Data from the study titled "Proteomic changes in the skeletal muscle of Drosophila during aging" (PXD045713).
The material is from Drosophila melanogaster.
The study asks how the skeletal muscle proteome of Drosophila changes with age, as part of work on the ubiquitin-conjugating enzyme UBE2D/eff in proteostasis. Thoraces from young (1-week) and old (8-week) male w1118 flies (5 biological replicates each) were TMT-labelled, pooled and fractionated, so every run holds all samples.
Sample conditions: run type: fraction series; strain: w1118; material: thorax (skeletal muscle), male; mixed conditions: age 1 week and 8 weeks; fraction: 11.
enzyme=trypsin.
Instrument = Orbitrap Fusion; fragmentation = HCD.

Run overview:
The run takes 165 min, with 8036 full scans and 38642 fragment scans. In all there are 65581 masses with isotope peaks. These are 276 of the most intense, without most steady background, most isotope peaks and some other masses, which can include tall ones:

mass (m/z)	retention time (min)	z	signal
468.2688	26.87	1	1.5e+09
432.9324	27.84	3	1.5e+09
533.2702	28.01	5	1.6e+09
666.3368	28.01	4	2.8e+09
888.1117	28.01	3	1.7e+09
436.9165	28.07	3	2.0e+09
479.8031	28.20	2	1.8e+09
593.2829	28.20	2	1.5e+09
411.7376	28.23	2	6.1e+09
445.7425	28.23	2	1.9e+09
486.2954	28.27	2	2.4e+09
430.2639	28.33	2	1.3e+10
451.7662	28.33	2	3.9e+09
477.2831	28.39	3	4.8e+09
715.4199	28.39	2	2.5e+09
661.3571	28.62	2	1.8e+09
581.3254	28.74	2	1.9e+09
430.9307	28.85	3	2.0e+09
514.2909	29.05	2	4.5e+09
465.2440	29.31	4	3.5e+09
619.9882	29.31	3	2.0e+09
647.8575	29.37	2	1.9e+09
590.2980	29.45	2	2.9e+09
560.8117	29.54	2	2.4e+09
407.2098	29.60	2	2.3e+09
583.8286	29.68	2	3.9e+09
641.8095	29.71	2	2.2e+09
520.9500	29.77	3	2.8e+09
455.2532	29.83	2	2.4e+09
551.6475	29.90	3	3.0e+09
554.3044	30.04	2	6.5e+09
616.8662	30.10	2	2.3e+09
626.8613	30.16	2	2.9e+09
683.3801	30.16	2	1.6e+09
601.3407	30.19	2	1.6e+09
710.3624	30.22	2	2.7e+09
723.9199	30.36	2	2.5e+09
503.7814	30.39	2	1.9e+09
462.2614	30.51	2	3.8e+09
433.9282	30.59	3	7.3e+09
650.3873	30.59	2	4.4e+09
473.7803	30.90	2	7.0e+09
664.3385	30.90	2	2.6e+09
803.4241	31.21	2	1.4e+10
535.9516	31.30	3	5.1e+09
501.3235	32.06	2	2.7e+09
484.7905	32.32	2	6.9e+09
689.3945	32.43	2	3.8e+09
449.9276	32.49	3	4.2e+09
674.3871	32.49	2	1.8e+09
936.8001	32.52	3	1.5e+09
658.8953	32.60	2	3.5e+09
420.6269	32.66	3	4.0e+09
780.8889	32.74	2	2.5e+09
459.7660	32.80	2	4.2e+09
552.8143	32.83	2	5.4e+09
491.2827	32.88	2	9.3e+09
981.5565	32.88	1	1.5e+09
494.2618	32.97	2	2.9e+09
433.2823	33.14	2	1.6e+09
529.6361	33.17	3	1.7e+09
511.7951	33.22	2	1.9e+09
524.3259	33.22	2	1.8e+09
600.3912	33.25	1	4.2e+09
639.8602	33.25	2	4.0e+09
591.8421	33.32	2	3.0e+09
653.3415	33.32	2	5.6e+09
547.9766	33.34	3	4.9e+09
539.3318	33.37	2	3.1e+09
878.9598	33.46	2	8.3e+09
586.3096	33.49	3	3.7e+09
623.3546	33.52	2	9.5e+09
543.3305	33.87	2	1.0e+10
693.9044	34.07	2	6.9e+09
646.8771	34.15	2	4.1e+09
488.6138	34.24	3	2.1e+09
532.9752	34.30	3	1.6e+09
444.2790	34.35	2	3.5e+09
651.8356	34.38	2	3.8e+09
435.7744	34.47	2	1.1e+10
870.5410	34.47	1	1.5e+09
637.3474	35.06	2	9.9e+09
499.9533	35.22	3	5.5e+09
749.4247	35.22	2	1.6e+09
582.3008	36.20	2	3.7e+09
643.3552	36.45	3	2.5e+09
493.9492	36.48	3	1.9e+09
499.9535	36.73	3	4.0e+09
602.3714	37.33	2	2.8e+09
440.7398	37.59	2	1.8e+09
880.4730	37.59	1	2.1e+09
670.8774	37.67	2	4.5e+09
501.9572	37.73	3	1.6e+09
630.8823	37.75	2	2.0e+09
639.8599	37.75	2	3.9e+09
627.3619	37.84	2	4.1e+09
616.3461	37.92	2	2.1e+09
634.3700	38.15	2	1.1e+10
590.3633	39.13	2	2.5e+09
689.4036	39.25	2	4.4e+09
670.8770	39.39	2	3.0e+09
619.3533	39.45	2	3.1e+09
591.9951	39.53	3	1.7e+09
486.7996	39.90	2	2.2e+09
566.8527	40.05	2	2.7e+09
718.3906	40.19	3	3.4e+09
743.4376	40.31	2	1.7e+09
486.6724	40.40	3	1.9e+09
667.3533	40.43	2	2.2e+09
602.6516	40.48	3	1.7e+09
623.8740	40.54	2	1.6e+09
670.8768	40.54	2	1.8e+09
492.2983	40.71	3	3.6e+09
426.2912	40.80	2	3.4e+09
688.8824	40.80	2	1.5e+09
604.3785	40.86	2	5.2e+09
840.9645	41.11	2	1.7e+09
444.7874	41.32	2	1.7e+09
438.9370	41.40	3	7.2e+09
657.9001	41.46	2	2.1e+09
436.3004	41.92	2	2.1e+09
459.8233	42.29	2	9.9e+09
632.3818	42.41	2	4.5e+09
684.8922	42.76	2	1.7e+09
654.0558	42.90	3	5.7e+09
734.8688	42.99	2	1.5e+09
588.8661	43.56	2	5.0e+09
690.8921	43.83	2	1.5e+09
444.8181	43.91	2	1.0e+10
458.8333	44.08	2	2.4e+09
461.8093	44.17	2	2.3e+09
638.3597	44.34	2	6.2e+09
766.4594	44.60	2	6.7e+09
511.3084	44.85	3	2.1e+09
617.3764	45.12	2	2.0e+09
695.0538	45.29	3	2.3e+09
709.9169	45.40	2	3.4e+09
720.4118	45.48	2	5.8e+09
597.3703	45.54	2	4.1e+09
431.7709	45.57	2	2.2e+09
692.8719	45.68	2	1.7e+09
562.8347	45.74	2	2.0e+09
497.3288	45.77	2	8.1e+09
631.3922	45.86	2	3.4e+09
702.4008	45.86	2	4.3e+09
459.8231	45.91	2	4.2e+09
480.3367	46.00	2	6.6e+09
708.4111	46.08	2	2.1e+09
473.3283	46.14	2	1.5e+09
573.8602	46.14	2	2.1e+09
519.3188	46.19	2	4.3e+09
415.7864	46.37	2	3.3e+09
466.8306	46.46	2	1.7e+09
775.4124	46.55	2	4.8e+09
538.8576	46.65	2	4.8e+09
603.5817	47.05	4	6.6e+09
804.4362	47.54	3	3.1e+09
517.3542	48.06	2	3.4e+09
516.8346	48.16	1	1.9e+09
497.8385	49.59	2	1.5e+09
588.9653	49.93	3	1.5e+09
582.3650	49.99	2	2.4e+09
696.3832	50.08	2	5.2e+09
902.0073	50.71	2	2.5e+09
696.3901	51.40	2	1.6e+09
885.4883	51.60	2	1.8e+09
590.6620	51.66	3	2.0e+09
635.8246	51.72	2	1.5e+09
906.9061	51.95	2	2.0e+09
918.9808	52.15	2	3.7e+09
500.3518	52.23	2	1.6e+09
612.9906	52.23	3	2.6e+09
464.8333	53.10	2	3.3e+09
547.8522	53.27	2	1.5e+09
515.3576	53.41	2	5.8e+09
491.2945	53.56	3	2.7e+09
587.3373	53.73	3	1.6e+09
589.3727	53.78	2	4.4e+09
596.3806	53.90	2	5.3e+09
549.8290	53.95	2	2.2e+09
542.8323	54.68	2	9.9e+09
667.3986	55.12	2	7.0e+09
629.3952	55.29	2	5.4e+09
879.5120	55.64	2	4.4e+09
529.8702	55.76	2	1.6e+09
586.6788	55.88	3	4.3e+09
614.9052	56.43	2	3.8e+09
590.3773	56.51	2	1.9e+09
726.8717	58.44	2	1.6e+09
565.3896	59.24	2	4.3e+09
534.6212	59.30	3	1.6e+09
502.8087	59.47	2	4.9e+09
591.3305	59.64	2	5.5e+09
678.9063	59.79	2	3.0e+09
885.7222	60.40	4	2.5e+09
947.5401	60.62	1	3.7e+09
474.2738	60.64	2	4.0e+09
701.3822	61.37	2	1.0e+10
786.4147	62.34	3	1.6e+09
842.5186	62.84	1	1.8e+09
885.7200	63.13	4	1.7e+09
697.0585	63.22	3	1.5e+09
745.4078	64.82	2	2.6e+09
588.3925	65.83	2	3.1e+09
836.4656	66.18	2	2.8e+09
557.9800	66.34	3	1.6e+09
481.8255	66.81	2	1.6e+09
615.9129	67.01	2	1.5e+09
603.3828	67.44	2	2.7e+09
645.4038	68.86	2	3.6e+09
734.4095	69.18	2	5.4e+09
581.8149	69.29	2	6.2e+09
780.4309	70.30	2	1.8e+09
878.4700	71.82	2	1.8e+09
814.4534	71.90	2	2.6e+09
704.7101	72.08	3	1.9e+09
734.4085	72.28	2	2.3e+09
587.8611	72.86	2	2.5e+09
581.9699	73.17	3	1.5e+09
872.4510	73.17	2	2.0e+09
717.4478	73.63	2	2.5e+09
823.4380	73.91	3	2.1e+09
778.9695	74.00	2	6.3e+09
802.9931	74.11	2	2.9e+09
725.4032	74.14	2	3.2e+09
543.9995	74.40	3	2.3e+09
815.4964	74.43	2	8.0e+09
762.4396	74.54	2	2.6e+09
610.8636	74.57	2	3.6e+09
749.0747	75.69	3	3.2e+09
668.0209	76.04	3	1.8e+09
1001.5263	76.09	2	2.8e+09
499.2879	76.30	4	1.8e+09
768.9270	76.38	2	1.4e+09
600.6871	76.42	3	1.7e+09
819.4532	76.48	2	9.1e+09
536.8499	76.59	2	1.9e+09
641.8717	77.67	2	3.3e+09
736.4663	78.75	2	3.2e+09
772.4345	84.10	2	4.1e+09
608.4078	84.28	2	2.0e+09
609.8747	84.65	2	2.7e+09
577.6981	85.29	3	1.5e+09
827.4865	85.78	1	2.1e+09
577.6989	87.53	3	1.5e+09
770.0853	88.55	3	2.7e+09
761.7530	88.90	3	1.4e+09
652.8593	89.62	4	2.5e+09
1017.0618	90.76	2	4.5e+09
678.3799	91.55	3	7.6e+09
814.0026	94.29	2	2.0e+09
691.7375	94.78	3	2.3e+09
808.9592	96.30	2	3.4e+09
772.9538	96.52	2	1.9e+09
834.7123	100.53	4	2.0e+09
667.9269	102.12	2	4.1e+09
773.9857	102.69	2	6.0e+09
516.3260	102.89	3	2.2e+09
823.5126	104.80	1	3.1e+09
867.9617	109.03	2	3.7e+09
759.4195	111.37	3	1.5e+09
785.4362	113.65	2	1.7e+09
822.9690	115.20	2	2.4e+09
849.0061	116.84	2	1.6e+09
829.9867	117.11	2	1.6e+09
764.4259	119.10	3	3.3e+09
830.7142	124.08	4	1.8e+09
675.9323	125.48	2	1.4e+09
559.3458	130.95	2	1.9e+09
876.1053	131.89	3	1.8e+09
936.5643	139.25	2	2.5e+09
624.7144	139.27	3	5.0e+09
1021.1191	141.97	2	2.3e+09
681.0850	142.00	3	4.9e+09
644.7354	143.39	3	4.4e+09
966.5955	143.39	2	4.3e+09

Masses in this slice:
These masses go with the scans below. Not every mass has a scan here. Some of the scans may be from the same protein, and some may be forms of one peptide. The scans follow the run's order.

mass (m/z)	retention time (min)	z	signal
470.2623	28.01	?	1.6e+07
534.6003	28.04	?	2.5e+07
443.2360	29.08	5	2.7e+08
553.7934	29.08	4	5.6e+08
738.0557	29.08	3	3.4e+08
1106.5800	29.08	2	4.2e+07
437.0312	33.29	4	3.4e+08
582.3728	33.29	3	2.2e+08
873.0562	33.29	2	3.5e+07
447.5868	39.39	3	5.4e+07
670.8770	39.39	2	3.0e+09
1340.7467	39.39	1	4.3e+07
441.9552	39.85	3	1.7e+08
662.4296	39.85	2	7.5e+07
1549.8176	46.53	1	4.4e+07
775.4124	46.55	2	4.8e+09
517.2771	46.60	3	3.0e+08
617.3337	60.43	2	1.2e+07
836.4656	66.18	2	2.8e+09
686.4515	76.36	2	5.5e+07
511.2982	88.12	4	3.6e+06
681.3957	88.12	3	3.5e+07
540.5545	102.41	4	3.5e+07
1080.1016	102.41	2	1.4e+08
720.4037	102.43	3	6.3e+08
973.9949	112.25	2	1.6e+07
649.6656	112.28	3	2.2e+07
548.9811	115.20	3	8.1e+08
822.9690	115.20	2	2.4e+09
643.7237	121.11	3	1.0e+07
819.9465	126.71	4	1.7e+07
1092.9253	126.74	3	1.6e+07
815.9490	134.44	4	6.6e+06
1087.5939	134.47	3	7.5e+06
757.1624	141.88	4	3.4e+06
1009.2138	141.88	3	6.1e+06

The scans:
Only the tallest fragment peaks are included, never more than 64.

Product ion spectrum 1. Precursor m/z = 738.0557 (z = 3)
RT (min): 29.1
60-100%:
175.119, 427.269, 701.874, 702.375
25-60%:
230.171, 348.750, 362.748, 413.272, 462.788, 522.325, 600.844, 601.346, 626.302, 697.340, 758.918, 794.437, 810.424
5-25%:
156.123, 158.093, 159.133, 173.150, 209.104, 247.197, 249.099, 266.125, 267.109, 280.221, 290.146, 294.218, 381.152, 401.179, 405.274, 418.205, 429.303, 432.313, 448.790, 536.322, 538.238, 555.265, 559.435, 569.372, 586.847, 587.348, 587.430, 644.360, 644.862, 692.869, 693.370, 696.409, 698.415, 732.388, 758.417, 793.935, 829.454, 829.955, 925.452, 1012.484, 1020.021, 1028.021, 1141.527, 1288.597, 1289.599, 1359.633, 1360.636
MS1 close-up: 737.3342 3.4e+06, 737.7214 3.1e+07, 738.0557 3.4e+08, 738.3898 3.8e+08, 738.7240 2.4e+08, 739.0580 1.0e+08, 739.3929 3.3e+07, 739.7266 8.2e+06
First choice: [+229.1629]-K[+229.1629]HEAFESDLAAHQDR
Assignment confidence: 99%
From: Alpha-actinin, sarcomeric (Actn, P18091)
Peak assignments:
175.119	y1 +R
290.146	y2 +D
418.205	y3 +Q
555.265	y4 +H
626.302	y5 +A
697.340	y6 +A
810.424	y7 +L
925.452	y8 +D
1012.484	y9 +S
1141.527	y10 +E
1288.597	y11 +F
1359.633	y12 +A
587.430	b1 +[+229.1629]-K[+229.1629]
294.218	b1^2
362.748	b2^2 +H
427.269	b3^2 +E
462.788	b4^2 +A
536.322	b5^2 +F
600.844	b6^2 +E
644.360	b7^2 +S
701.874	b8^2 +D
758.417	b9^2 +L
793.935	b10^2 +A
829.454	b11^2 +A
158.093	y1-NH3
401.179	y3-NH3
538.238	y4-NH3
692.869	b8-H2O^2
559.435	a1
732.388	p-NH3^3
209.104	int(AH)
249.099	int(HE-H2O)
266.125	int(HQ)
267.109	int(HE)
381.152	int(HQD)
230.171	tag ion
601.346	b6^2 isotope
644.862	b7^2 isotope
693.370	b8-H2O^2 isotope
702.375	b8^2 isotope
758.918	b9^2 isotope
794.437	b10^2 isotope
1289.599	y11 isotope
1360.636	y12 isotope

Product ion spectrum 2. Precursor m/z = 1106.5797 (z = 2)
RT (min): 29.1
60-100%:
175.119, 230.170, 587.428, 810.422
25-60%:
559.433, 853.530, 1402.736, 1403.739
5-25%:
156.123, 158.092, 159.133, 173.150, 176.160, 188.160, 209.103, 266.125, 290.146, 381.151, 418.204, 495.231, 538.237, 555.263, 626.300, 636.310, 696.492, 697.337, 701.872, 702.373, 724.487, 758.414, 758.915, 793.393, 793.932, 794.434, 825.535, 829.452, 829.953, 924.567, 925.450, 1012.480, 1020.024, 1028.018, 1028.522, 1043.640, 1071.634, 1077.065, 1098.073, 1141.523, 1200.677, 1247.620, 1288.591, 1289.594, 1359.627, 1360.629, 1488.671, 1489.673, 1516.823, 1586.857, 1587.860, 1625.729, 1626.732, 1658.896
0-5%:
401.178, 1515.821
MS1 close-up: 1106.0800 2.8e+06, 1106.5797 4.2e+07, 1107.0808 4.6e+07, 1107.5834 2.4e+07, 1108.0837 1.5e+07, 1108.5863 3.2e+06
The same neutral mass as scan 1, at another charge and at about the same time. Shared peaks include scan 1's y5, y6, y7, y8, y9, y10, y11 and y12.
First choice: [+229.1629]-K[+229.1629]HEAFESDLAAHQDR
Assignment confidence: 99%
From: Alpha-actinin, sarcomeric (Actn, P18091)
Peak assignments:
175.119	y1 +R
290.146	y2 +D
418.204	y3 +Q
555.263	y4 +H
626.300	y5 +A
697.337	y6 +A
810.422	y7 +L
925.450	y8 +D
1012.480	y9 +S
1141.523	y10 +E
1288.591	y11 +F
1359.627	y12 +A
1488.671	y13 +E
1625.729	y14 +H
587.428	b1 +[+229.1629]-K[+229.1629]
724.487	b2 +H
853.530	b3 +E
924.567	b4 +A
1071.634	b5 +F
1200.677	b6 +E
1402.736	b8 +SD
701.872	b8^2
1515.821	b9 +L
758.414	b9^2
1586.857	b10 +A
793.932	b10^2
829.452	b11^2 +A
158.092	y1-NH3
401.178	y3-NH3
538.237	y4-NH3
793.393	y7-NH3
559.433	a1
696.492	a2
825.535	a3
1043.640	a5
1098.073	p-NH3^2
209.103	int(AH)
266.125	int(HQ)
381.151	int(HQD)
230.170	tag ion
702.373	b8^2 isotope
758.915	b9^2 isotope
794.434	b10^2 isotope
1289.594	y11 isotope
1360.629	y12 isotope
1403.739	b8 isotope
1489.673	y13 isotope
1516.823	b9 isotope
1587.860	b10 isotope
1626.732	y14 isotope

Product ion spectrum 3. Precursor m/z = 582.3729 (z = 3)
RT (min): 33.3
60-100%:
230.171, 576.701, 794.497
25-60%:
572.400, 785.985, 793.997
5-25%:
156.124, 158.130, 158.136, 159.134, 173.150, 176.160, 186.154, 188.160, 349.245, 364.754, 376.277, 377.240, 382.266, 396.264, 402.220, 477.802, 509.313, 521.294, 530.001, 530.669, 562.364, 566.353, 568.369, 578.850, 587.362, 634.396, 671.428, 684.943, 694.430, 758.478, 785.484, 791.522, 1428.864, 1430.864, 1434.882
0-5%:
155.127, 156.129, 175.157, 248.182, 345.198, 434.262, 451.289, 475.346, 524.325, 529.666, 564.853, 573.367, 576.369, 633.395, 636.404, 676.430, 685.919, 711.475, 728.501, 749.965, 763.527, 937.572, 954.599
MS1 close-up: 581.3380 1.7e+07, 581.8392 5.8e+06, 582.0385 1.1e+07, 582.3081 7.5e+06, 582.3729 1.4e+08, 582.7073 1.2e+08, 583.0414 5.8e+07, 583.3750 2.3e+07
First choice: [+229.1629]-FGK[+229.1629]PERPVK[+229.1629]
Assignment confidence: 99%
From: Trifunctional enzyme subunit alpha, mitochondrial (Mtpalpha, Q9V397)
Peak assignments:
376.277	y1 +K[+229.1629]
475.346	y2 +V
572.400	y3 +P
728.501	y4 +R
364.754	y4^2
954.599	y6 +PE
477.802	y6^2
684.943	y8^2 +GK[+229.1629]
377.240	b1 +[+229.1629]-F
434.262	b2 +G
791.522	b3 +K[+229.1629]
396.264	b3^2
509.313	b5^2 +PE
587.362	b6^2 +R
711.475	y4-NH3
937.572	y6-NH3
676.430	y8-NH3^2
578.850	b6-NH3^2
349.245	a1
763.527	a3
576.369	p-H2O^3
576.701	p-NH3^3
230.171	tag ion

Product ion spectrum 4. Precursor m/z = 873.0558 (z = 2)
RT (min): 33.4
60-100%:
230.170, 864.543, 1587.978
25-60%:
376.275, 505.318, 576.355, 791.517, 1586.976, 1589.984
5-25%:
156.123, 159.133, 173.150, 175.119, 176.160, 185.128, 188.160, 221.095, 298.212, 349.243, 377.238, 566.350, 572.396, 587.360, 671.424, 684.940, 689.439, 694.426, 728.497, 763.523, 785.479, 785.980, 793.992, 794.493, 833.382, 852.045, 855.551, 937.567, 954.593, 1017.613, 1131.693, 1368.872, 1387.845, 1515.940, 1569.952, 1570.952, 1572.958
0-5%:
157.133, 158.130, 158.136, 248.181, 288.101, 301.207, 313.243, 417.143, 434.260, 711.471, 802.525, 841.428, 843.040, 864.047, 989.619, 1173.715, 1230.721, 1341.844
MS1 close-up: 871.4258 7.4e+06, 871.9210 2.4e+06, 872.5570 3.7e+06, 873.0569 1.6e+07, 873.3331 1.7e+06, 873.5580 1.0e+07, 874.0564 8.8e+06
Same neutral mass as scan 3, in a different charge state and at about the same time. The peaks in common include that scan's b2, b3, b6^2, y1, y3, y4, y6 and y8^2.
First choice: [+229.1629]-FGK[+229.1629]PERPVK[+229.1629]
Assignment confidence: 99%
From: Trifunctional enzyme subunit alpha, mitochondrial (Mtpalpha, Q9V397)
Peak assignments:
376.275	y1 +K[+229.1629]
572.396	y3 +PV
728.497	y4 +R
954.593	y6 +PE
1368.872	y8 +GK[+229.1629]
684.940	y8^2
377.238	b1 +[+229.1629]-F
434.260	b2 +G
791.517	b3 +K[+229.1629]
1017.613	b5 +PE
1173.715	b6 +R
587.360	b6^2
711.471	y4-NH3
937.567	y6-NH3
349.243	a1
763.523	a3
989.619	a5
864.047	p-H2O^2
864.543	p-NH3^2
230.170	tag ion

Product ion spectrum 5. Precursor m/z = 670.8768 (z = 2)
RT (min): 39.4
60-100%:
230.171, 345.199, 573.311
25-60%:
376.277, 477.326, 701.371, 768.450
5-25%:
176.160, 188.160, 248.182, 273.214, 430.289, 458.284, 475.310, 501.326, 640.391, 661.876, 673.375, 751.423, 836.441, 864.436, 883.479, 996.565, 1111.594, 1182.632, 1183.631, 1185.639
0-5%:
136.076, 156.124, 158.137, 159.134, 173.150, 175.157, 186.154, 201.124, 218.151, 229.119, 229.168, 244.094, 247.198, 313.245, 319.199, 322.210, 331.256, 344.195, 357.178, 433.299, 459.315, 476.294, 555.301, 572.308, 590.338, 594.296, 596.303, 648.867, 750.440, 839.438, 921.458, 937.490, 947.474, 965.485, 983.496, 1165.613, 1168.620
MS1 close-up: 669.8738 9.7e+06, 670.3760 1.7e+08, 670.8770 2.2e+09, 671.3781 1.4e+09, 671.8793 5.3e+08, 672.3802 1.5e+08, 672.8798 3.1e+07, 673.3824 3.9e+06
First choice: [+229.1629]-DLDQYTK[+229.1629]
Assignment confidence: 99%
From: Trifunctional enzyme subunit alpha, mitochondrial (Mtpalpha, Q9V397)
Peak assignments:
376.277	y1 +K[+229.1629]
477.326	y2 +T
640.391	y3 +Y
768.450	y4 +Q
883.479	y5 +D
996.565	y6 +L
345.199	b1 +[+229.1629]-D
458.284	b2 +L
573.311	b3 +D
701.371	b4 +Q
864.436	b5 +Y
965.485	b6 +T
459.315	y2-H2O
750.440	y4-H2O
751.423	y4-NH3
555.301	b3-H2O
947.474	b6-H2O
430.289	a2
673.375	a4
836.441	a5
937.490	a6
661.876	p-H2O^2
201.124	int(LD-CO)
229.119	int(LD)
244.094	int(DQ)
357.178	int(LDQ)
136.076	imm Y
230.171	tag ion

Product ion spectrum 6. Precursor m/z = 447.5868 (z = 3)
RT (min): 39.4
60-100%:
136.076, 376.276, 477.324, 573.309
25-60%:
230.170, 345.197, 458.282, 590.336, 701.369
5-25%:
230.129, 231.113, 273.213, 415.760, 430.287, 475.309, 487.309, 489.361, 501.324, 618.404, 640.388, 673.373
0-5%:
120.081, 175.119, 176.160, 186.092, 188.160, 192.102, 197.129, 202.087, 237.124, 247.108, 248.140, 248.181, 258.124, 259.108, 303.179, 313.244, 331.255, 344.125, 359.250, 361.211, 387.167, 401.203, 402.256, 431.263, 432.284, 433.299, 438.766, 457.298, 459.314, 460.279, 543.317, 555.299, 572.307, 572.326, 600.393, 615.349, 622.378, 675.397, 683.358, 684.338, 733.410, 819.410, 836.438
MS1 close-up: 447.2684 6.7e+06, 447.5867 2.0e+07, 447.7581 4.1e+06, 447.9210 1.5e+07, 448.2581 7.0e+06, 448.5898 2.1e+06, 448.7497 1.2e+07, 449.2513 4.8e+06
Same neutral mass as scan 5, at another charge and at about the same time. The peaks in common include scan 5's b1, b2, b3, b4, y1, y2 and y3.
First choice: [+229.1629]-DLDQYTK[+229.1629]
Assignment confidence: 98%
From: Trifunctional enzyme subunit alpha, mitochondrial (Mtpalpha, Q9V397)
Peak assignments:
376.276	y1 +K[+229.1629]
477.324	y2 +T
640.388	y3 +Y
345.197	b1 +[+229.1629]-D
458.282	b2 +L
573.309	b3 +D
701.369	b4 +Q
359.250	y1-NH3
459.314	y2-H2O
622.378	y3-H2O
555.299	b3-H2O
683.358	b4-H2O
684.338	b4-NH3
430.287	a2
673.373	a4
136.076	imm Y
230.170	tag ion

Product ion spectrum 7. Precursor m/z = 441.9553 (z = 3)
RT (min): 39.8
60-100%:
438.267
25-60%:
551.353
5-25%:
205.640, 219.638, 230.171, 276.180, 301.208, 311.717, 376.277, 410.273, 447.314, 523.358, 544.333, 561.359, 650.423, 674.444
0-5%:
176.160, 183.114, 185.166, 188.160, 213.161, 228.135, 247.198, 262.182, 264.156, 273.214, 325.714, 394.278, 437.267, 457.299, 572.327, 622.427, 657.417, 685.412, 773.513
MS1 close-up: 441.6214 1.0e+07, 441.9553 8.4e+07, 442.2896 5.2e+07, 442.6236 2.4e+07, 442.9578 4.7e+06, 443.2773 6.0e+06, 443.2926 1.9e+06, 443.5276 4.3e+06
First choice: [+229.1629]-AHLVLNAK[+229.1629]
Assignment confidence: 99%
From: Glutathione S transferase O3 (GstO3, Q9VSL2)
Peak assignments:
376.277	y1 +K[+229.1629]
447.314	y2 +A
561.359	y3 +N
674.444	y4 +L
773.513	y5 +V
301.208	b1 +[+229.1629]-A
438.267	b2 +H
219.638	b2^2
551.353	b3 +L
276.180	b3^2
650.423	b4 +V
325.714	b4^2
544.333	y3-NH3
657.417	y4-NH3
273.214	a1
410.273	a2
523.358	a3
622.427	a4
185.166	int(LV-CO)
213.161	int(LV)
228.135	int(LN)
230.171	tag ion

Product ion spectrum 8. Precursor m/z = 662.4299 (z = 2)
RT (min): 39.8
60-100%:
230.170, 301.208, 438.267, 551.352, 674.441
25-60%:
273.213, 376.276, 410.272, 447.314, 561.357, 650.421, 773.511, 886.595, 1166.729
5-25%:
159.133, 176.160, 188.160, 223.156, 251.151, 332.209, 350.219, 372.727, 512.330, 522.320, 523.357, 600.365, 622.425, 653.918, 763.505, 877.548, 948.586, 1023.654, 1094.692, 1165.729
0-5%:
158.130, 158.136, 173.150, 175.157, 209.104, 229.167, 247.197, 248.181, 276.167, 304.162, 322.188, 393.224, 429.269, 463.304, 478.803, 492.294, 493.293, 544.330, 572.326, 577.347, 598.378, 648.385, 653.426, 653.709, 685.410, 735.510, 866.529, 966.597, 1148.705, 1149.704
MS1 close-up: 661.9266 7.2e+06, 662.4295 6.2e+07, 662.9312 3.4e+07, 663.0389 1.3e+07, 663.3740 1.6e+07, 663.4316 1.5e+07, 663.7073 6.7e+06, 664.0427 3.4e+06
Same neutral mass as scan 7, in a different charge state and at about the same time. The peaks in common include that scan's b2, b3, b4, y1, y2, y3, y4 and y5.
First choice: [+229.1629]-AHLVLNAK[+229.1629]
Assignment confidence: 99%
From: Glutathione S transferase O3 (GstO3, Q9VSL2)
Peak assignments:
376.276	y1 +K[+229.1629]
447.314	y2 +A
561.357	y3 +N
674.441	y4 +L
773.511	y5 +V
886.595	y6 +L
1023.654	y7 +H
512.330	y7^2
301.208	b1 +[+229.1629]-A
438.267	b2 +H
551.352	b3 +L
650.421	b4 +V
763.505	b5 +L
877.548	b6 +N
948.586	b7 +A
544.330	y3-NH3
273.213	a1
410.272	a2
523.357	a3
622.425	a4
735.510	a5
653.426	p-H2O^2
653.918	p-NH3^2
223.156	int(HL-CO)
251.151	int(HL)
350.219	int(HLV)
463.304	int(HLVL)
230.170	tag ion

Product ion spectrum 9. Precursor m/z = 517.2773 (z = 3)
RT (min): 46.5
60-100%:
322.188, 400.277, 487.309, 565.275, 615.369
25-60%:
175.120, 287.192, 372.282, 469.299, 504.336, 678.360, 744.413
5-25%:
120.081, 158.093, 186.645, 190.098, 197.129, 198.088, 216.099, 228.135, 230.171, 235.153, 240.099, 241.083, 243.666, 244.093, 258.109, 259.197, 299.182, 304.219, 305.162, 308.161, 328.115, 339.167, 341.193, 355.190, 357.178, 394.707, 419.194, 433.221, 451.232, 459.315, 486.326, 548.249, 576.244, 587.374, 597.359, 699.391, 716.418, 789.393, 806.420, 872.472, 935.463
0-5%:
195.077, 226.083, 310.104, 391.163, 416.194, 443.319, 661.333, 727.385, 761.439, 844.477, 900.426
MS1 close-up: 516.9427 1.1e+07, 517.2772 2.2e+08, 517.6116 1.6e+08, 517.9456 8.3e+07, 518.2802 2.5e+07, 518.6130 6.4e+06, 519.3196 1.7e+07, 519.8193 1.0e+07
First choice: [+229.1629]-GISQEQLNEFR
Assignment confidence: 99%
From: Alpha-actinin, sarcomeric (Actn, P18091)
Peak assignments:
175.120	y1 +R
322.188	y2 +F
451.232	y3 +E
565.275	y4 +N
678.360	y5 +L
806.420	y6 +Q
935.463	y7 +E
287.192	b1 +[+229.1629]-G
400.277	b2 +I
487.309	b3 +S
615.369	b4 +Q
744.413	b5 +E
872.472	b6 +Q
158.093	y1-NH3
305.162	y2-NH3
433.221	y3-H2O
548.249	y4-NH3
661.333	y5-NH3
789.393	y6-NH3
394.707	y6-H2O^2
469.299	b3-H2O
597.359	b4-H2O
727.385	b5-NH3
259.197	a1
372.282	a2
459.315	a3
587.374	a4
716.418	a5
844.477	a6
198.088	int(SQ-H2O)
216.099	int(SQ)
226.083	int(NE-H2O)
228.135	int(LN)
240.099	int(QE-H2O)
244.093	int(NE)
258.109	int(QE)
339.167	int(LNE-H2O)
357.178	int(LNE)
391.163	int(NEF)
120.081	imm F
230.171	tag ion

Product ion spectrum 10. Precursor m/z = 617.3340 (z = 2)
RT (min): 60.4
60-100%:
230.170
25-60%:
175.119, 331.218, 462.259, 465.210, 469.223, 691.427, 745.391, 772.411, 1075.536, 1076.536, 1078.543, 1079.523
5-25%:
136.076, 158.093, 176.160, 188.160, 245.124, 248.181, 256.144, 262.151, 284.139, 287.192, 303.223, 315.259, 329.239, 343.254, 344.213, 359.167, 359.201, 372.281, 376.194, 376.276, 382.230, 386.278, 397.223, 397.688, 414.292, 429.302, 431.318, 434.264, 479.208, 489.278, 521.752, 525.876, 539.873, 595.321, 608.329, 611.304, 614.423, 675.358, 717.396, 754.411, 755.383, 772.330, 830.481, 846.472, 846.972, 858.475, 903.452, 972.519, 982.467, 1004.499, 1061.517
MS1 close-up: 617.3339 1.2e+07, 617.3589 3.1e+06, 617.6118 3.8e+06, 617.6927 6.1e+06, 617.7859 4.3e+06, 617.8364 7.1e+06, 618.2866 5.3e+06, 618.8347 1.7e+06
First choice: [+229.1629]-TMPWLNSR
Assignment confidence: 99%
From: Alpha-actinin, sarcomeric (Actn, P18091)
Peak assignments:
175.119	y1 +R
262.151	y2 +S
376.194	y3 +N
489.278	y4 +L
675.358	y5 +W
772.411	y6 +P
903.452	y7 +M
331.218	b1 +[+229.1629]-T
462.259	b2 +M
745.391	b4 +PW
858.475	b5 +L
972.519	b6 +N
158.093	y1-NH3
245.124	y2-NH3
359.167	y3-NH3
755.383	y6-NH3
303.223	a1
434.264	a2
717.396	a4
830.481	a5
608.329	p-H2O^2
397.223	int(PWL)
230.170	tag ion

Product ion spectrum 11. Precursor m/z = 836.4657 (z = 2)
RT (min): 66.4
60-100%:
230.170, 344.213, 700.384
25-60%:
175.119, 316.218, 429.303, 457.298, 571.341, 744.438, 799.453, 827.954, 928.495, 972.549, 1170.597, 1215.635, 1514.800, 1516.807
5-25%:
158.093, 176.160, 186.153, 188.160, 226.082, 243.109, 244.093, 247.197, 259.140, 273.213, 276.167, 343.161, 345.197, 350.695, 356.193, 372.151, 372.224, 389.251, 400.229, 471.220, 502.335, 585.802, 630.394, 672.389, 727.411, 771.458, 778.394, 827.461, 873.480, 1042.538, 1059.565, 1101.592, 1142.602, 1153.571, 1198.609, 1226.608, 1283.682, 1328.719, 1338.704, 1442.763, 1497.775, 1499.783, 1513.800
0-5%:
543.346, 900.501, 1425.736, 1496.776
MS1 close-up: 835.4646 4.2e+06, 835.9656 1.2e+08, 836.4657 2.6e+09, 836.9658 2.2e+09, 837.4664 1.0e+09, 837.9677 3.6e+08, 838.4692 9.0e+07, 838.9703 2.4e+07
First choice: [+229.1629]-NINEVENQILTR
Assignment confidence: 99%
From: Alpha-actinin, sarcomeric (Actn, P18091)
Peak assignments:
175.119	y1 +R
276.167	y2 +T
389.251	y3 +L
502.335	y4 +I
630.394	y5 +Q
744.438	y6 +N
873.480	y7 +E
972.549	y8 +V
1101.592	y9 +E
1215.635	y10 +N
1328.719	y11 +I
344.213	b1 +[+229.1629]-N
457.298	b2 +I
571.341	b3 +N
700.384	b4 +E
799.453	b5 +V
928.495	b6 +E
1042.538	b7 +N
1170.597	b8 +Q
1283.682	b9 +I
158.093	y1-NH3
259.140	y2-NH3
372.224	y3-NH3
727.411	y6-NH3
1198.609	y10-NH3
1153.571	b8-NH3
316.218	a1
429.303	a2
543.346	a3
672.389	a4
771.458	a5
900.501	a6
1142.602	a8
827.461	p-H2O^2
827.954	p-NH3^2
226.082	int(NE-H2O)
243.109	int(NQ)
244.093	int(NE)
343.161	int(NEV)
356.193	int(NQI)
372.151	int(ENQ)
471.220	int(VENQ)
230.170	tag ion

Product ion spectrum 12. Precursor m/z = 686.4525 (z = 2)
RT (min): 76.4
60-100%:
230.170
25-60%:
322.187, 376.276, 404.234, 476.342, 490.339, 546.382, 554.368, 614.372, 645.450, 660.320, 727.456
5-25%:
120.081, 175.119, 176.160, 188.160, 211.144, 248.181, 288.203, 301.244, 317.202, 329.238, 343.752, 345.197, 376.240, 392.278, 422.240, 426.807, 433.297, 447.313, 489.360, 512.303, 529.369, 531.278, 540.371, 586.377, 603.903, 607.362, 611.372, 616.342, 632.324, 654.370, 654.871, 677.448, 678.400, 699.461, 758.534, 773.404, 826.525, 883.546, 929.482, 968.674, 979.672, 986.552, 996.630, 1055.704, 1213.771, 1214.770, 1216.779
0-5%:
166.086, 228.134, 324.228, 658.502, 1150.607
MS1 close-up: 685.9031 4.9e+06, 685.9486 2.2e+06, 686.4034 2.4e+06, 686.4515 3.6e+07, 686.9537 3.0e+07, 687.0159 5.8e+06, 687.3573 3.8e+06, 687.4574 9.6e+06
First choice: [+229.1629]-SSPLLVGIK[+229.1629]
Assignment confidence: 99%
From: glutamine--fructose-6-phosphate transaminase (isomerizing) (Gfat1, Q9Y093)
Peak assignments:
376.276	y1 +K[+229.1629]
489.360	y2 +I
546.382	y3 +G
645.450	y4 +V
758.534	y5 +L
968.674	y7 +PL
1055.704	y8 +S
317.202	b1 +[+229.1629]-S
404.234	b2 +S
614.372	b4 +PL
727.456	b5 +L
826.525	b6 +V
883.546	b7 +G
996.630	b8 +I
376.240	a2
586.377	a4
699.461	a5
677.448	p-H2O^2
324.228	int(PLL)
230.170	tag ion

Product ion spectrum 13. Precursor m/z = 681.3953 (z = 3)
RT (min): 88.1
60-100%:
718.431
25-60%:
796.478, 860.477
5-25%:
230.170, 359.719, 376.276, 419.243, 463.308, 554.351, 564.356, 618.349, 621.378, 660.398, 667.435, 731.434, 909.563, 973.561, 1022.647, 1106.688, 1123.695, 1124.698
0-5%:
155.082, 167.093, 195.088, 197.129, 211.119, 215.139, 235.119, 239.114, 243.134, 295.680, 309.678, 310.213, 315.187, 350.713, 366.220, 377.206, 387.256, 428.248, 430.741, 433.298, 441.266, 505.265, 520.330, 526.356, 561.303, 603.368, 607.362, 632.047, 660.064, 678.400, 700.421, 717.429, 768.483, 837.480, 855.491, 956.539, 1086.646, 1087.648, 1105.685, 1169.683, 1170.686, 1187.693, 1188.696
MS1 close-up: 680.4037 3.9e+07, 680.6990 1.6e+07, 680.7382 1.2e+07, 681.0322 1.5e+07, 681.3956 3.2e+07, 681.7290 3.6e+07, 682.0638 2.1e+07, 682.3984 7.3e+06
First choice: [+229.1629]-M[+15.9949]QLLEIITHPGTSK[+229.1629]
Assignment confidence: 99%
From: Trifunctional enzyme subunit alpha, mitochondrial (Mtpalpha, Q9V397)
Peak assignments:
376.276	y1 +K[+229.1629]
463.308	y2 +S
564.356	y3 +T
621.378	y4 +G
718.431	y5 +P
359.719	y5^2
855.491	y6 +H
428.248	y6^2
956.539	y7 +T
377.206	b1 +[+229.1629]-M[+15.9949]
505.265	b2 +Q
618.349	b3 +L
731.434	b4 +L
860.477	b5 +E
973.561	b6 +I
1086.646	b7 +I
1187.693	b8 +T
603.368	y4-H2O
700.421	y5-H2O
350.713	y5-H2O^2
837.480	y6-H2O
419.243	y6-H2O^2
441.266	b2-CH4SO
554.351	b3-CH4SO
667.435	b4-CH4SO
796.478	b5-CH4SO
909.563	b6-CH4SO
1022.647	b7-CH4SO
1123.695	b8-CH4SO
1169.683	b8-H2O
660.064	p-CH4SO^3
155.082	int(PG)
197.129	int(IT-H2O)
211.119	int(TH-CO)
215.139	int(IT)
235.119	int(HP)
239.114	int(TH)
243.134	int(LE)
230.170	tag ion
1087.648	b7 isotope
1124.698	b8-CH4SO isotope
1170.686	b8-H2O isotope
1188.696	b8 isotope

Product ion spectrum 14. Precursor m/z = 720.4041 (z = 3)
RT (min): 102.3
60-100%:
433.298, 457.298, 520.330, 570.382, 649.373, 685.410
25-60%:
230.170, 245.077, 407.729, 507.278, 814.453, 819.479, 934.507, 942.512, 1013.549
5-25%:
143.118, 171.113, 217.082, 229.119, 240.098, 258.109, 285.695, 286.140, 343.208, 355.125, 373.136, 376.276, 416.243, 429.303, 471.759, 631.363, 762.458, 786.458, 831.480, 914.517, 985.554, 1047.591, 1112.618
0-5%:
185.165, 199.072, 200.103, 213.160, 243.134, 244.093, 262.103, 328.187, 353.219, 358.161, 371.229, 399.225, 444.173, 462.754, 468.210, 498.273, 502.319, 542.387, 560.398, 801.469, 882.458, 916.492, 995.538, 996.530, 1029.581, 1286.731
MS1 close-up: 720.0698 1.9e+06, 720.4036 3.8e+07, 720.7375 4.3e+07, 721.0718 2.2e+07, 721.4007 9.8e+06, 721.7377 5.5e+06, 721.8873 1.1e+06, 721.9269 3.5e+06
First choice: [+229.1629]-GGIIDEQAVLDGLESGK[+229.1629]
Assignment confidence: 99%
From: GH03305p (Phgdh, Q9VKI8)
Peak assignments:
376.276	y1 +K[+229.1629]
433.298	y2 +G
520.330	y3 +S
649.373	y4 +E
762.458	y5 +L
819.479	y6 +G
934.507	y7 +D
1047.591	y8 +L
457.298	b3 +[+229.1629]-GGI
570.382	b4 +I
685.410	b5 +D
814.453	b6 +E
942.512	b7 +Q
1013.549	b8 +A
1112.618	b9 +V
502.319	y3-H2O
631.363	y4-H2O
801.469	y6-H2O
916.492	y7-H2O
1029.581	y8-H2O
995.538	b8-H2O
996.530	b8-NH3
429.303	a3
542.387	a4
786.458	a6
914.517	a7
985.554	a8
143.118	int(GI-CO)
171.113	int(GI)
185.165	int(VL-CO)
199.072	int(ES-H2O)
200.103	int(QA)
213.160	int(VL)
217.082	int(ES)
229.119	int(ID)
240.098	int(EQ-H2O)
243.134	int(LE)
245.077	int(DE)
258.109	int(EQ)
286.140	int(LDG)
328.187	int(VLD)
355.125	int(DEQ-H2O)
358.161	int(IDE)
373.136	int(DEQ)
399.225	int(GIID)
444.173	int(DEQA)
230.170	tag ion

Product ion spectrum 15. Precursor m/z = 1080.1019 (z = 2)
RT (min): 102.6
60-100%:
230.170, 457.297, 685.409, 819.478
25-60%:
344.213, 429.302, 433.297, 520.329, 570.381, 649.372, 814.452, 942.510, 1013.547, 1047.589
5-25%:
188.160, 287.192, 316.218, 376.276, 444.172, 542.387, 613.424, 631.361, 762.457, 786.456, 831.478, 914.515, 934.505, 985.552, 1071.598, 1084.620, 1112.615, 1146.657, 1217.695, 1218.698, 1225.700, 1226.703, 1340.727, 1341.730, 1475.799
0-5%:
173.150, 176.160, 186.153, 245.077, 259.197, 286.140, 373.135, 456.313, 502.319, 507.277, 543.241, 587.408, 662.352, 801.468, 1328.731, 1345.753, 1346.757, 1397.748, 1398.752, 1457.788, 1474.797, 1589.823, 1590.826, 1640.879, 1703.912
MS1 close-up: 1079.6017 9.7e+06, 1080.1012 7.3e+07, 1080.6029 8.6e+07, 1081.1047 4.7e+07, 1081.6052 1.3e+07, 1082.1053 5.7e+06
Same neutral mass as scan 14, in a different charge state and at about the same time. The peaks in common include that scan's y1, y2, y3, y4, y5, y6, y7 and y8.
First choice: [+229.1629]-GGIIDEQAVLDGLESGK[+229.1629]
Assignment confidence: 99%
From: GH03305p (Phgdh, Q9VKI8)
Peak assignments:
376.276	y1 +K[+229.1629]
433.297	y2 +G
520.329	y3 +S
649.372	y4 +E
762.457	y5 +L
819.478	y6 +G
934.505	y7 +D
1047.589	y8 +L
1146.657	y9 +V
1217.695	y10 +A
1345.753	y11 +Q
1474.797	y12 +E
1589.823	y13 +D
287.192	b1 +[+229.1629]-G
344.213	b2 +G
457.297	b3 +I
570.381	b4 +I
685.409	b5 +D
814.452	b6 +E
942.510	b7 +Q
1013.547	b8 +A
1112.615	b9 +V
1225.700	b10 +L
1340.727	b11 +D
1397.748	b12 +G
502.319	y3-H2O
631.361	y4-H2O
801.468	y6-H2O
1328.731	y11-NH3
259.197	a1
316.218	a2
429.302	a3
542.387	a4
786.456	a6
914.515	a7
985.552	a8
1084.620	a9
1071.598	p-NH3^2
245.077	int(DE)
286.140	int(LDG)
373.135	int(DEQ)
444.172	int(DEQA)
230.170	tag ion
1218.698	y10 isotope
1226.703	b10 isotope
1341.730	b11 isotope
1346.757	y11 isotope
1398.752	b12 isotope
1475.799	y12 isotope
1590.826	y13 isotope

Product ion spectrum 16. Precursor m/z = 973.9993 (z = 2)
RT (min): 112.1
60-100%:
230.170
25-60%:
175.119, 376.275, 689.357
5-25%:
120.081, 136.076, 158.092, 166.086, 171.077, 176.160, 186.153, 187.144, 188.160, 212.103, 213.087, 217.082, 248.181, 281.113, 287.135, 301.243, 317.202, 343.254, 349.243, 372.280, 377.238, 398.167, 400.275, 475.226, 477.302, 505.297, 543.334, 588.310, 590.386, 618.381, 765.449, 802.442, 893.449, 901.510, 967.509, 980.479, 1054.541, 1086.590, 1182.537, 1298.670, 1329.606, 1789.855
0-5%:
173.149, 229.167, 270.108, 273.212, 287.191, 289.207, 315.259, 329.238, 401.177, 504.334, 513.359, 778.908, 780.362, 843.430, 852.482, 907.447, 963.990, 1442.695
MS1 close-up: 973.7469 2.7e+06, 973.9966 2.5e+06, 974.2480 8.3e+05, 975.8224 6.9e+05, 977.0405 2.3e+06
First choice: [+229.1629]-FQLFSDSLTQFNDR
Assignment confidence: 90%
From: Spondin-1 (fat-spondin, Q7KN04)
Peak assignments:
175.119	y1 +R
780.362	y6
893.449	y7 +L
980.479	y8 +S
1182.537	y10 +SD
1329.606	y11 +F
1442.695	y12 +L
377.238	b1 +[+229.1629]-F
505.297	b2 +Q
618.381	b3 +L
765.449	b4 +F
852.482	b5 +S
967.509	b6 +D
1054.541	b7 +S
158.092	y1-NH3
349.243	a1
477.302	a2
590.386	a3
120.081	imm F
230.170	tag ion

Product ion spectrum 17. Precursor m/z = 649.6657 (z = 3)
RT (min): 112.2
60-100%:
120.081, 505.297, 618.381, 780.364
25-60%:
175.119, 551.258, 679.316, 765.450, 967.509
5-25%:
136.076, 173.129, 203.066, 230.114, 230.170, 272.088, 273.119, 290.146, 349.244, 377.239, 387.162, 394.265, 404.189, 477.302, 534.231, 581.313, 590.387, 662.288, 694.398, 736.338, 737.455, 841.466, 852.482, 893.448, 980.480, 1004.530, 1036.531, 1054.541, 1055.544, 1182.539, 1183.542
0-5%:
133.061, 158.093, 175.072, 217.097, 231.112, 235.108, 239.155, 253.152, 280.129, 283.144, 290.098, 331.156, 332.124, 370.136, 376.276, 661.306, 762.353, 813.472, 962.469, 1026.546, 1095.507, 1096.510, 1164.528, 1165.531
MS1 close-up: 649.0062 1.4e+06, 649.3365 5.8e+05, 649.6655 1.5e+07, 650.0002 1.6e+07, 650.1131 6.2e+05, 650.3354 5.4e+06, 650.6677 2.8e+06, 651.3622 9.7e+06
The same neutral mass as scan 16, at another charge and at about the same time. Shared peaks include that scan's b5, b6, b7, y1, y6, y7, y8 and y10.
First choice: [+229.1629]-FQLFSDSLTQFNDR
Assignment confidence: 99%
From: Spondin-1 (fat-spondin, Q7KN04)
Peak assignments:
175.119	y1 +R
290.146	y2 +D
404.189	y3 +N
551.258	y4 +F
679.316	y5 +Q
780.364	y6 +T
893.448	y7 +L
980.480	y8 +S
1095.507	y9 +D
1182.539	y10 +S
377.239	b1 +[+229.1629]-F
505.297	b2 +Q
618.381	b3 +L
765.450	b4 +F
852.482	b5 +S
967.509	b6 +D
1054.541	b7 +S
158.093	y1-NH3
273.119	y2-NH3
387.162	y3-NH3
534.231	y4-NH3
661.306	y5-H2O
662.288	y5-NH3
331.156	y5-H2O^2
762.353	y6-H2O
962.469	y8-H2O
1164.528	y10-H2O
1036.531	b7-H2O
349.244	a1
477.302	a2
590.387	a3
737.455	a4
1026.546	a7
175.072	int(SD-CO)
203.066	int(SD)
217.097	int(FS-H2O)
230.114	int(TQ)
235.108	int(FS)
272.088	int(SDS-H2O)
290.098	int(SDS)
120.081	imm F
230.170	tag ion
1055.544	b7 isotope
1096.510	y9 isotope
1165.531	y10-H2O isotope
1183.542	y10 isotope

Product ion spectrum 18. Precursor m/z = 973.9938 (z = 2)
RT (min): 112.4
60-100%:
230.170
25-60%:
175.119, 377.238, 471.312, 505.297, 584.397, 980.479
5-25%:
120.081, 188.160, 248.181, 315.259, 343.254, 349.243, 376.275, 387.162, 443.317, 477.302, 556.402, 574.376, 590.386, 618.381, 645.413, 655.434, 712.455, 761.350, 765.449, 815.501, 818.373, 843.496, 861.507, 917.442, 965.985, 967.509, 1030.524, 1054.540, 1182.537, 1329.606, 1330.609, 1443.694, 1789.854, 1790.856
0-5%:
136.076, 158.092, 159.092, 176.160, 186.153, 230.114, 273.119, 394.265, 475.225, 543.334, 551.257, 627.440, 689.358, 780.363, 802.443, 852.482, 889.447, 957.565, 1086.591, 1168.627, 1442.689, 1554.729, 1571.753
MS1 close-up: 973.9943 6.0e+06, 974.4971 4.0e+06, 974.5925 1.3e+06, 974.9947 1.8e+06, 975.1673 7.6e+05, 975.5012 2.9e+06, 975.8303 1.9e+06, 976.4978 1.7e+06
Same neutral mass as scan 17, in a different charge state and at about the same time. Shared peaks include scan 17's b5, b6, b7, y1, y4, y6, y8 and y10.
First choice: [+229.1629]-FQLFSDSLTQFNDR
Assignment confidence: 99%
From: Spondin-1 (fat-spondin, Q7KN04)
Peak assignments:
175.119	y1 +R
551.257	y4 +FND
780.363	y6 +TQ
980.479	y8 +SL
1182.537	y10 +SD
1329.606	y11 +F
1442.689	y12 +L
377.238	b1 +[+229.1629]-F
505.297	b2 +Q
618.381	b3 +L
765.449	b4 +F
852.482	b5 +S
967.509	b6 +D
1054.540	b7 +S
158.092	y1-NH3
273.119	y2-NH3
387.162	y3-NH3
349.243	a1
477.302	a2
590.386	a3
120.081	imm F
230.170	tag ion
1330.609	y11 isotope
1443.694	y12 isotope

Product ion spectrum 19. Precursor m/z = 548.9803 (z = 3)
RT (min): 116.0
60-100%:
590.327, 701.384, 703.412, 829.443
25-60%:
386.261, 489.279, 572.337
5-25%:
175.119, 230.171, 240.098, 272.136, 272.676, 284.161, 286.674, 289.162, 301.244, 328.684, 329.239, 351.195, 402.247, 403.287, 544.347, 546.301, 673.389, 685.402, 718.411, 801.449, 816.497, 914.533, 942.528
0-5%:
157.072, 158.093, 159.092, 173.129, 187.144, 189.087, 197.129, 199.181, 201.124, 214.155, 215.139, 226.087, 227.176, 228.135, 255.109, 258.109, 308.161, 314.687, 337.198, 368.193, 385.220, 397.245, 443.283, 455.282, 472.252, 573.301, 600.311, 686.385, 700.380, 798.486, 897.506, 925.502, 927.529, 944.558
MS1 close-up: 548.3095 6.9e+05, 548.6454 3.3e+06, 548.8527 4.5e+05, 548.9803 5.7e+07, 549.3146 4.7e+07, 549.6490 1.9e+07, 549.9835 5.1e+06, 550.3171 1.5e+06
First choice: [+229.1629]-VGWEQLLTSINR
Assignment confidence: 99%
From: Alpha-actinin, sarcomeric (Actn, P18091)
Peak assignments:
175.119	y1 +R
289.162	y2 +N
402.247	y3 +I
489.279	y4 +S
590.327	y5 +T
703.412	y6 +L
816.497	y7 +L
944.558	y8 +Q
329.239	b1 +[+229.1629]-V
386.261	b2 +G
572.337	b3 +W
701.384	b4 +E
829.443	b5 +Q
942.528	b6 +L
158.093	y1-NH3
272.136	y2-NH3
385.220	y3-NH3
472.252	y4-NH3
573.301	y5-NH3
685.402	y6-H2O
686.385	y6-NH3
798.486	y7-H2O
927.529	y8-NH3
925.502	b6-NH3
301.244	a1
544.347	a3
673.389	a4
801.449	a5
914.533	a6
173.129	int(SI-CO)
187.144	int(LT-CO)
189.087	int(TS)
197.129	int(LT-H2O)
199.181	int(LL-CO)
201.124	int(SI)
215.139	int(LT)
227.176	int(LL)
228.135	int(IN)
240.098	int(EQ-H2O)
258.109	int(EQ)
159.092	imm W
230.171	tag ion

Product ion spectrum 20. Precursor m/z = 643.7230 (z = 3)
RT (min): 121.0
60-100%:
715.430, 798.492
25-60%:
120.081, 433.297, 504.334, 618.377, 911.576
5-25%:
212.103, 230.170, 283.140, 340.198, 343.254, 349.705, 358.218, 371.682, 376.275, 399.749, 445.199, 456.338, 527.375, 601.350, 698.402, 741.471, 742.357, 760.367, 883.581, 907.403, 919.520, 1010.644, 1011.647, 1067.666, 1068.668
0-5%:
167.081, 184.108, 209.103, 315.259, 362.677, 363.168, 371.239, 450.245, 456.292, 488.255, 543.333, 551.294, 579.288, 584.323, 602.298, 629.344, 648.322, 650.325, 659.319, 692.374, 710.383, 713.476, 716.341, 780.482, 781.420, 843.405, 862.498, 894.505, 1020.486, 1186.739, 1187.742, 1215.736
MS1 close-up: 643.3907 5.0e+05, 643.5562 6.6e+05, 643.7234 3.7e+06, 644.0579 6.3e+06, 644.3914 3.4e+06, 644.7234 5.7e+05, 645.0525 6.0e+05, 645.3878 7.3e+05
First choice: [+229.1629]-LIADVGLVGFPNAGK[+229.1629]
Assignment confidence: 99%
From: GTP-binding protein 10 homolog (CG10628, Q9I7M2)
Peak assignments:
376.275	y1 +K[+229.1629]
433.297	y2 +G
504.334	y3 +A
618.377	y4 +N
715.430	y5 +P
358.218	y5^2
862.498	y6 +F
919.520	y7 +G
343.254	b1 +[+229.1629]-L
456.338	b2 +I
527.375	b3 +A
741.471	b5 +DV
798.492	b6 +G
911.576	b7 +L
1010.644	b8 +V
1067.666	b9 +G
601.350	y4-NH3
698.402	y5-NH3
349.705	y5-NH3^2
780.482	b6-H2O
315.259	a1
713.476	a5
883.581	a7
184.108	int(PN-CO)
212.103	int(PN)
283.140	int(PNA)
120.081	imm F
230.170	tag ion
1011.647	b8 isotope
1068.668	b9 isotope

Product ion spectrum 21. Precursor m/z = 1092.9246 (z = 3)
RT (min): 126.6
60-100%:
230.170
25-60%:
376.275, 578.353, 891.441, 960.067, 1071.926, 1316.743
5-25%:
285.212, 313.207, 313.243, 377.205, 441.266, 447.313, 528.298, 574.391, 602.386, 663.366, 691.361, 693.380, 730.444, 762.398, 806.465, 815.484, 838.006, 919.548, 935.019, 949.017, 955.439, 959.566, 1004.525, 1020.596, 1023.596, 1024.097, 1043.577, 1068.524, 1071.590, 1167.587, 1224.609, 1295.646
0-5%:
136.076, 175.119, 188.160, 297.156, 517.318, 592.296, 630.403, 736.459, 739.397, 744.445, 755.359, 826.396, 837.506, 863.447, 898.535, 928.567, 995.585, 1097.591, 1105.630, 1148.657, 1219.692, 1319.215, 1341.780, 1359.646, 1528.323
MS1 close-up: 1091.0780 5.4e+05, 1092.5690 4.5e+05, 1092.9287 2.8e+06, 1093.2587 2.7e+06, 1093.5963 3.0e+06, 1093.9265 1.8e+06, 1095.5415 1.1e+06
First choice: [+229.1629]-M[+15.9949]QSYAELYGAPFK[+229.1629]PAQTLLDMAK[+229.1629]
Assignment confidence: 99%
From: Trifunctional enzyme subunit alpha, mitochondrial (Mtpalpha, Q9V397)
Peak assignments:
376.275	y1 +K[+229.1629]
447.313	y2 +A
578.353	y3 +M
693.380	y4 +D
806.465	y5 +L
919.548	y6 +L
1020.596	y7 +T
1148.657	y8 +Q
1219.692	y9 +A
1316.743	y10 +P
837.506	y11^2 +K[+229.1629]
959.566	y13^2 +PF
1023.596	y15^2 +GA
377.205	b1 +[+229.1629]-M[+15.9949]
592.296	b3 +QS
755.359	b4 +Y
826.396	b5 +A
955.439	b6 +E
1068.524	b7 +L
1359.646	b10 +YGA
441.266	b2-CH4SO
528.298	b3-CH4SO
691.361	b4-CH4SO
762.398	b5-CH4SO
891.441	b6-CH4SO
1004.525	b7-CH4SO
1167.587	b8-CH4SO
1224.609	b9-CH4SO
1295.646	b10-CH4SO
1071.590	p-CH4SO^3
297.156	int(PAQ)
602.386	int(PFK[+229.1629])
898.535	int(PFK[+229.1629]PAQ)
136.076	imm Y
230.170	tag ion
838.006	y11^2 isotope
960.067	y13^2 isotope
1024.097	y15^2 isotope

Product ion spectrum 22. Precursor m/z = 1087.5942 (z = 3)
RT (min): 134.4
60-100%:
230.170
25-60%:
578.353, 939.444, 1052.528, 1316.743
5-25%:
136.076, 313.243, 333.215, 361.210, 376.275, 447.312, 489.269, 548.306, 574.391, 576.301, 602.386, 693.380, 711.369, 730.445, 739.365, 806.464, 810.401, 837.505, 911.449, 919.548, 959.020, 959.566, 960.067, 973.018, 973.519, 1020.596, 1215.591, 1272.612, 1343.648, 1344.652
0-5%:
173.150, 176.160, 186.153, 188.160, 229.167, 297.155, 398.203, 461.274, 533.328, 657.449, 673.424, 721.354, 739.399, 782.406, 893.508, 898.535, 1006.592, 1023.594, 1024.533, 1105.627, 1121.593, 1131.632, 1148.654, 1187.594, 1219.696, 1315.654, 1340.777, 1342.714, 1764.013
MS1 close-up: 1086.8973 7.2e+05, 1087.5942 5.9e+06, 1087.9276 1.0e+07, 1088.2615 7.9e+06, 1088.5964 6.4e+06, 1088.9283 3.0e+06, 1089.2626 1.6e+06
Against scan 21, this peptide measures about 15.99 Da lighter. Recurring here: that scan's y6, y7, y8, y9, y10, y11^2, y13^2 and y15^2. Moved by the same mass: scan 21's b1 to 361.210, b3 to 576.301, b4 to 739.365, b5 to 810.401, b6 to 939.444.
First choice: [+229.1629]-MQSYAELYGAPFK[+229.1629]PAQTLLDMAK[+229.1629]
Assignment confidence: 99%
From: Trifunctional enzyme subunit alpha, mitochondrial (Mtpalpha, Q9V397)
Peak assignments:
376.275	y1 +K[+229.1629]
447.312	y2 +A
578.353	y3 +M
693.380	y4 +D
806.464	y5 +L
919.548	y6 +L
1020.596	y7 +T
1148.654	y8 +Q
1219.696	y9 +A
1316.743	y10 +P
837.505	y11^2 +K[+229.1629]
959.566	y13^2 +PF
1023.594	y15^2 +GA
361.210	b1 +[+229.1629]-M
489.269	b2 +Q
576.301	b3 +S
739.365	b4 +Y
810.401	b5 +A
939.444	b6 +E
1052.528	b7 +L
1215.591	b8 +Y
1272.612	b9 +G
1343.648	b10 +A
973.018	b13^2 +PFK[+229.1629]
1131.632	y8-NH3
721.354	b4-H2O
333.215	a1
461.274	a2
548.306	a3
711.369	a4
782.406	a5
911.449	a6
1024.533	a7
1187.594	a8
1315.654	a10
297.155	int(PAQ)
398.203	int(PAQT)
602.386	int(PFK[+229.1629])
673.424	int(APFK[+229.1629])
898.535	int(PFK[+229.1629]PAQ)
136.076	imm Y
230.170	tag ion
960.067	y13^2 isotope
973.519	b13^2 isotope
1344.652	b10 isotope

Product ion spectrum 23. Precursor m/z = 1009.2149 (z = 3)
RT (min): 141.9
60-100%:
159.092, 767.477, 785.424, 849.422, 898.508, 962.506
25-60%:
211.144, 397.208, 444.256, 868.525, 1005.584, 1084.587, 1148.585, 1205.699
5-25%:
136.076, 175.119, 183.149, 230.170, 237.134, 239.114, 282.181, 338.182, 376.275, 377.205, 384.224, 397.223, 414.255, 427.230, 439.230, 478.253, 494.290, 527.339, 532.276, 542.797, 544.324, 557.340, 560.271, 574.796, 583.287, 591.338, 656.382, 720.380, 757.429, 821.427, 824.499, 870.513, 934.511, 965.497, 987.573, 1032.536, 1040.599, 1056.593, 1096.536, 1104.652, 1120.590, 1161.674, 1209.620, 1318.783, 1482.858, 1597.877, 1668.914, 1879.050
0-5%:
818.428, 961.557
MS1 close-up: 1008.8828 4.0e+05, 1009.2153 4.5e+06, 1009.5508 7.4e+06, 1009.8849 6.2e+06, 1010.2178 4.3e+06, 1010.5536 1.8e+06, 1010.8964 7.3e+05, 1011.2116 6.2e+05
First choice: [+229.1629]-M[+15.9949]TLEEIWPLADYITVHTPLIPATR
Assignment confidence: 99%
From: GH03305p (Phgdh, Q9VKI8)
Peak assignments:
175.119	y1 +R
444.256	y4 +PAT
557.340	y5 +I
767.477	y7 +PL
868.525	y8 +T
1005.584	y9 +H
1104.652	y10 +V
1205.699	y11 +T
1318.783	y12 +I
377.205	b1 +[+229.1629]-M[+15.9949]
478.253	b2 +T
591.338	b3 +L
720.380	b4 +E
849.422	b5 +E
962.506	b6 +I
1148.585	b7 +W
427.230	y4-NH3
987.573	y9-H2O
494.290	y9-H2O^2
414.255	b2-CH4SO
527.339	b3-CH4SO
656.382	b4-CH4SO
785.424	b5-CH4SO
898.508	b6-CH4SO
1084.587	b7-CH4SO
821.427	a5
934.511	a6
1120.590	a7
183.149	int(PL-CO)
211.144	int(PL)
237.134	int(VH)
239.114	int(HT)
282.181	int(PLA)
338.182	int(TVH)
397.208	int(PLAD)
397.223	int(IWP)
439.230	int(TVHT)
560.271	int(PLADY)
136.076	imm Y
159.092	imm W
230.170	tag ion

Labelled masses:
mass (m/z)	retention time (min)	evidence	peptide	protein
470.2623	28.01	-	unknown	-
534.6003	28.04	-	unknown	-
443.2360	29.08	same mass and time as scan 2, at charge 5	[+229.1629]-K[+229.1629]HEAFESDLAAHQDR	Actn
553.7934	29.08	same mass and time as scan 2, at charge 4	[+229.1629]-K[+229.1629]HEAFESDLAAHQDR	Actn
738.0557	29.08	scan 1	[+229.1629]-K[+229.1629]HEAFESDLAAHQDR	Actn
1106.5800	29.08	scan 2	[+229.1629]-K[+229.1629]HEAFESDLAAHQDR	Actn
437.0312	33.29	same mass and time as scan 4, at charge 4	[+229.1629]-FGK[+229.1629]PERPVK[+229.1629]	Mtpalpha
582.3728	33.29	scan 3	[+229.1629]-FGK[+229.1629]PERPVK[+229.1629]	Mtpalpha
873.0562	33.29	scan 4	[+229.1629]-FGK[+229.1629]PERPVK[+229.1629]	Mtpalpha
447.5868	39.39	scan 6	[+229.1629]-DLDQYTK[+229.1629]	Mtpalpha
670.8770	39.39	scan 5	[+229.1629]-DLDQYTK[+229.1629]	Mtpalpha
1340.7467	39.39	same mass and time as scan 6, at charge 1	[+229.1629]-DLDQYTK[+229.1629]	Mtpalpha
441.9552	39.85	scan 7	[+229.1629]-AHLVLNAK[+229.1629]	GstO3
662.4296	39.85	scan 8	[+229.1629]-AHLVLNAK[+229.1629]	GstO3
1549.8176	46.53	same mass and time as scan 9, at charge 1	[+229.1629]-GISQEQLNEFR	Actn
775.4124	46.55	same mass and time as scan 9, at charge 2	[+229.1629]-GISQEQLNEFR	Actn
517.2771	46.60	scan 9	[+229.1629]-GISQEQLNEFR	Actn
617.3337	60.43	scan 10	[+229.1629]-TMPWLNSR	Actn
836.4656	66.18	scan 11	[+229.1629]-NINEVENQILTR	Actn
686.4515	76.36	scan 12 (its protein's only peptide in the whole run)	[+229.1629]-SSPLLVGIK[+229.1629]	Gfat1 (rests on one peptide)
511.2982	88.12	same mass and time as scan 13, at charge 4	[+229.1629]-M[+15.9949]QLLEIITHPGTSK[+229.1629]	Mtpalpha
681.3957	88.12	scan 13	[+229.1629]-M[+15.9949]QLLEIITHPGTSK[+229.1629]	Mtpalpha
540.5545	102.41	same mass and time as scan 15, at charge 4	[+229.1629]-GGIIDEQAVLDGLESGK[+229.1629]	Phgdh
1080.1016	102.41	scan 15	[+229.1629]-GGIIDEQAVLDGLESGK[+229.1629]	Phgdh
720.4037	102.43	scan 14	[+229.1629]-GGIIDEQAVLDGLESGK[+229.1629]	Phgdh
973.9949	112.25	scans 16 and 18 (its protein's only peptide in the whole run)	[+229.1629]-FQLFSDSLTQFNDR	fat-spondin (rests on one peptide)
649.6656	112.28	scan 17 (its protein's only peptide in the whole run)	[+229.1629]-FQLFSDSLTQFNDR	fat-spondin (rests on one peptide)
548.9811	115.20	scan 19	[+229.1629]-VGWEQLLTSINR	Actn
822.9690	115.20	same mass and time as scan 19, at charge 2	[+229.1629]-VGWEQLLTSINR	Actn
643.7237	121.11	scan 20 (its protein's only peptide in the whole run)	[+229.1629]-LIADVGLVGFPNAGK[+229.1629]	CG10628 (rests on one peptide)
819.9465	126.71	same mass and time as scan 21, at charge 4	[+229.1629]-M[+15.9949]QSYAELYGAPFK[+229.1629]PAQTLLDMAK[+229.1629]	Mtpalpha
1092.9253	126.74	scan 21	[+229.1629]-M[+15.9949]QSYAELYGAPFK[+229.1629]PAQTLLDMAK[+229.1629]	Mtpalpha
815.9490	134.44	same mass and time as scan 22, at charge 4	[+229.1629]-MQSYAELYGAPFK[+229.1629]PAQTLLDMAK[+229.1629]	Mtpalpha
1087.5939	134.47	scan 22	[+229.1629]-MQSYAELYGAPFK[+229.1629]PAQTLLDMAK[+229.1629]	Mtpalpha
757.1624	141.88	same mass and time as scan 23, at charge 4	[+229.1629]-M[+15.9949]TLEEIWPLADYITVHTPLIPATR	Phgdh
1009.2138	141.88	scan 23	[+229.1629]-M[+15.9949]TLEEIWPLADYITVHTPLIPATR	Phgdh

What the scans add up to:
- Scans 1, 2, 9, 10, 11 and 19: 5 peptides of Alpha-actinin, sarcomeric (Actn, P18091). These scans cover residues 325-332, 468-482, 747-770 and 774-784 of its 924 residues.
- Scans 3, 4, 5, 6, 13, 21 and 22: 4 peptides of Trifunctional enzyme subunit alpha, mitochondrial (Mtpalpha, Q9V397). These scans cover residues 366-374, 518-531, 582-588 and 746-768 of its 783 residues.
- Scans 14, 15 and 23: 2 peptides of GH03305p (Phgdh, Q9VKI8). These scans cover residues 191-214 and 237-253 of its 332 residues.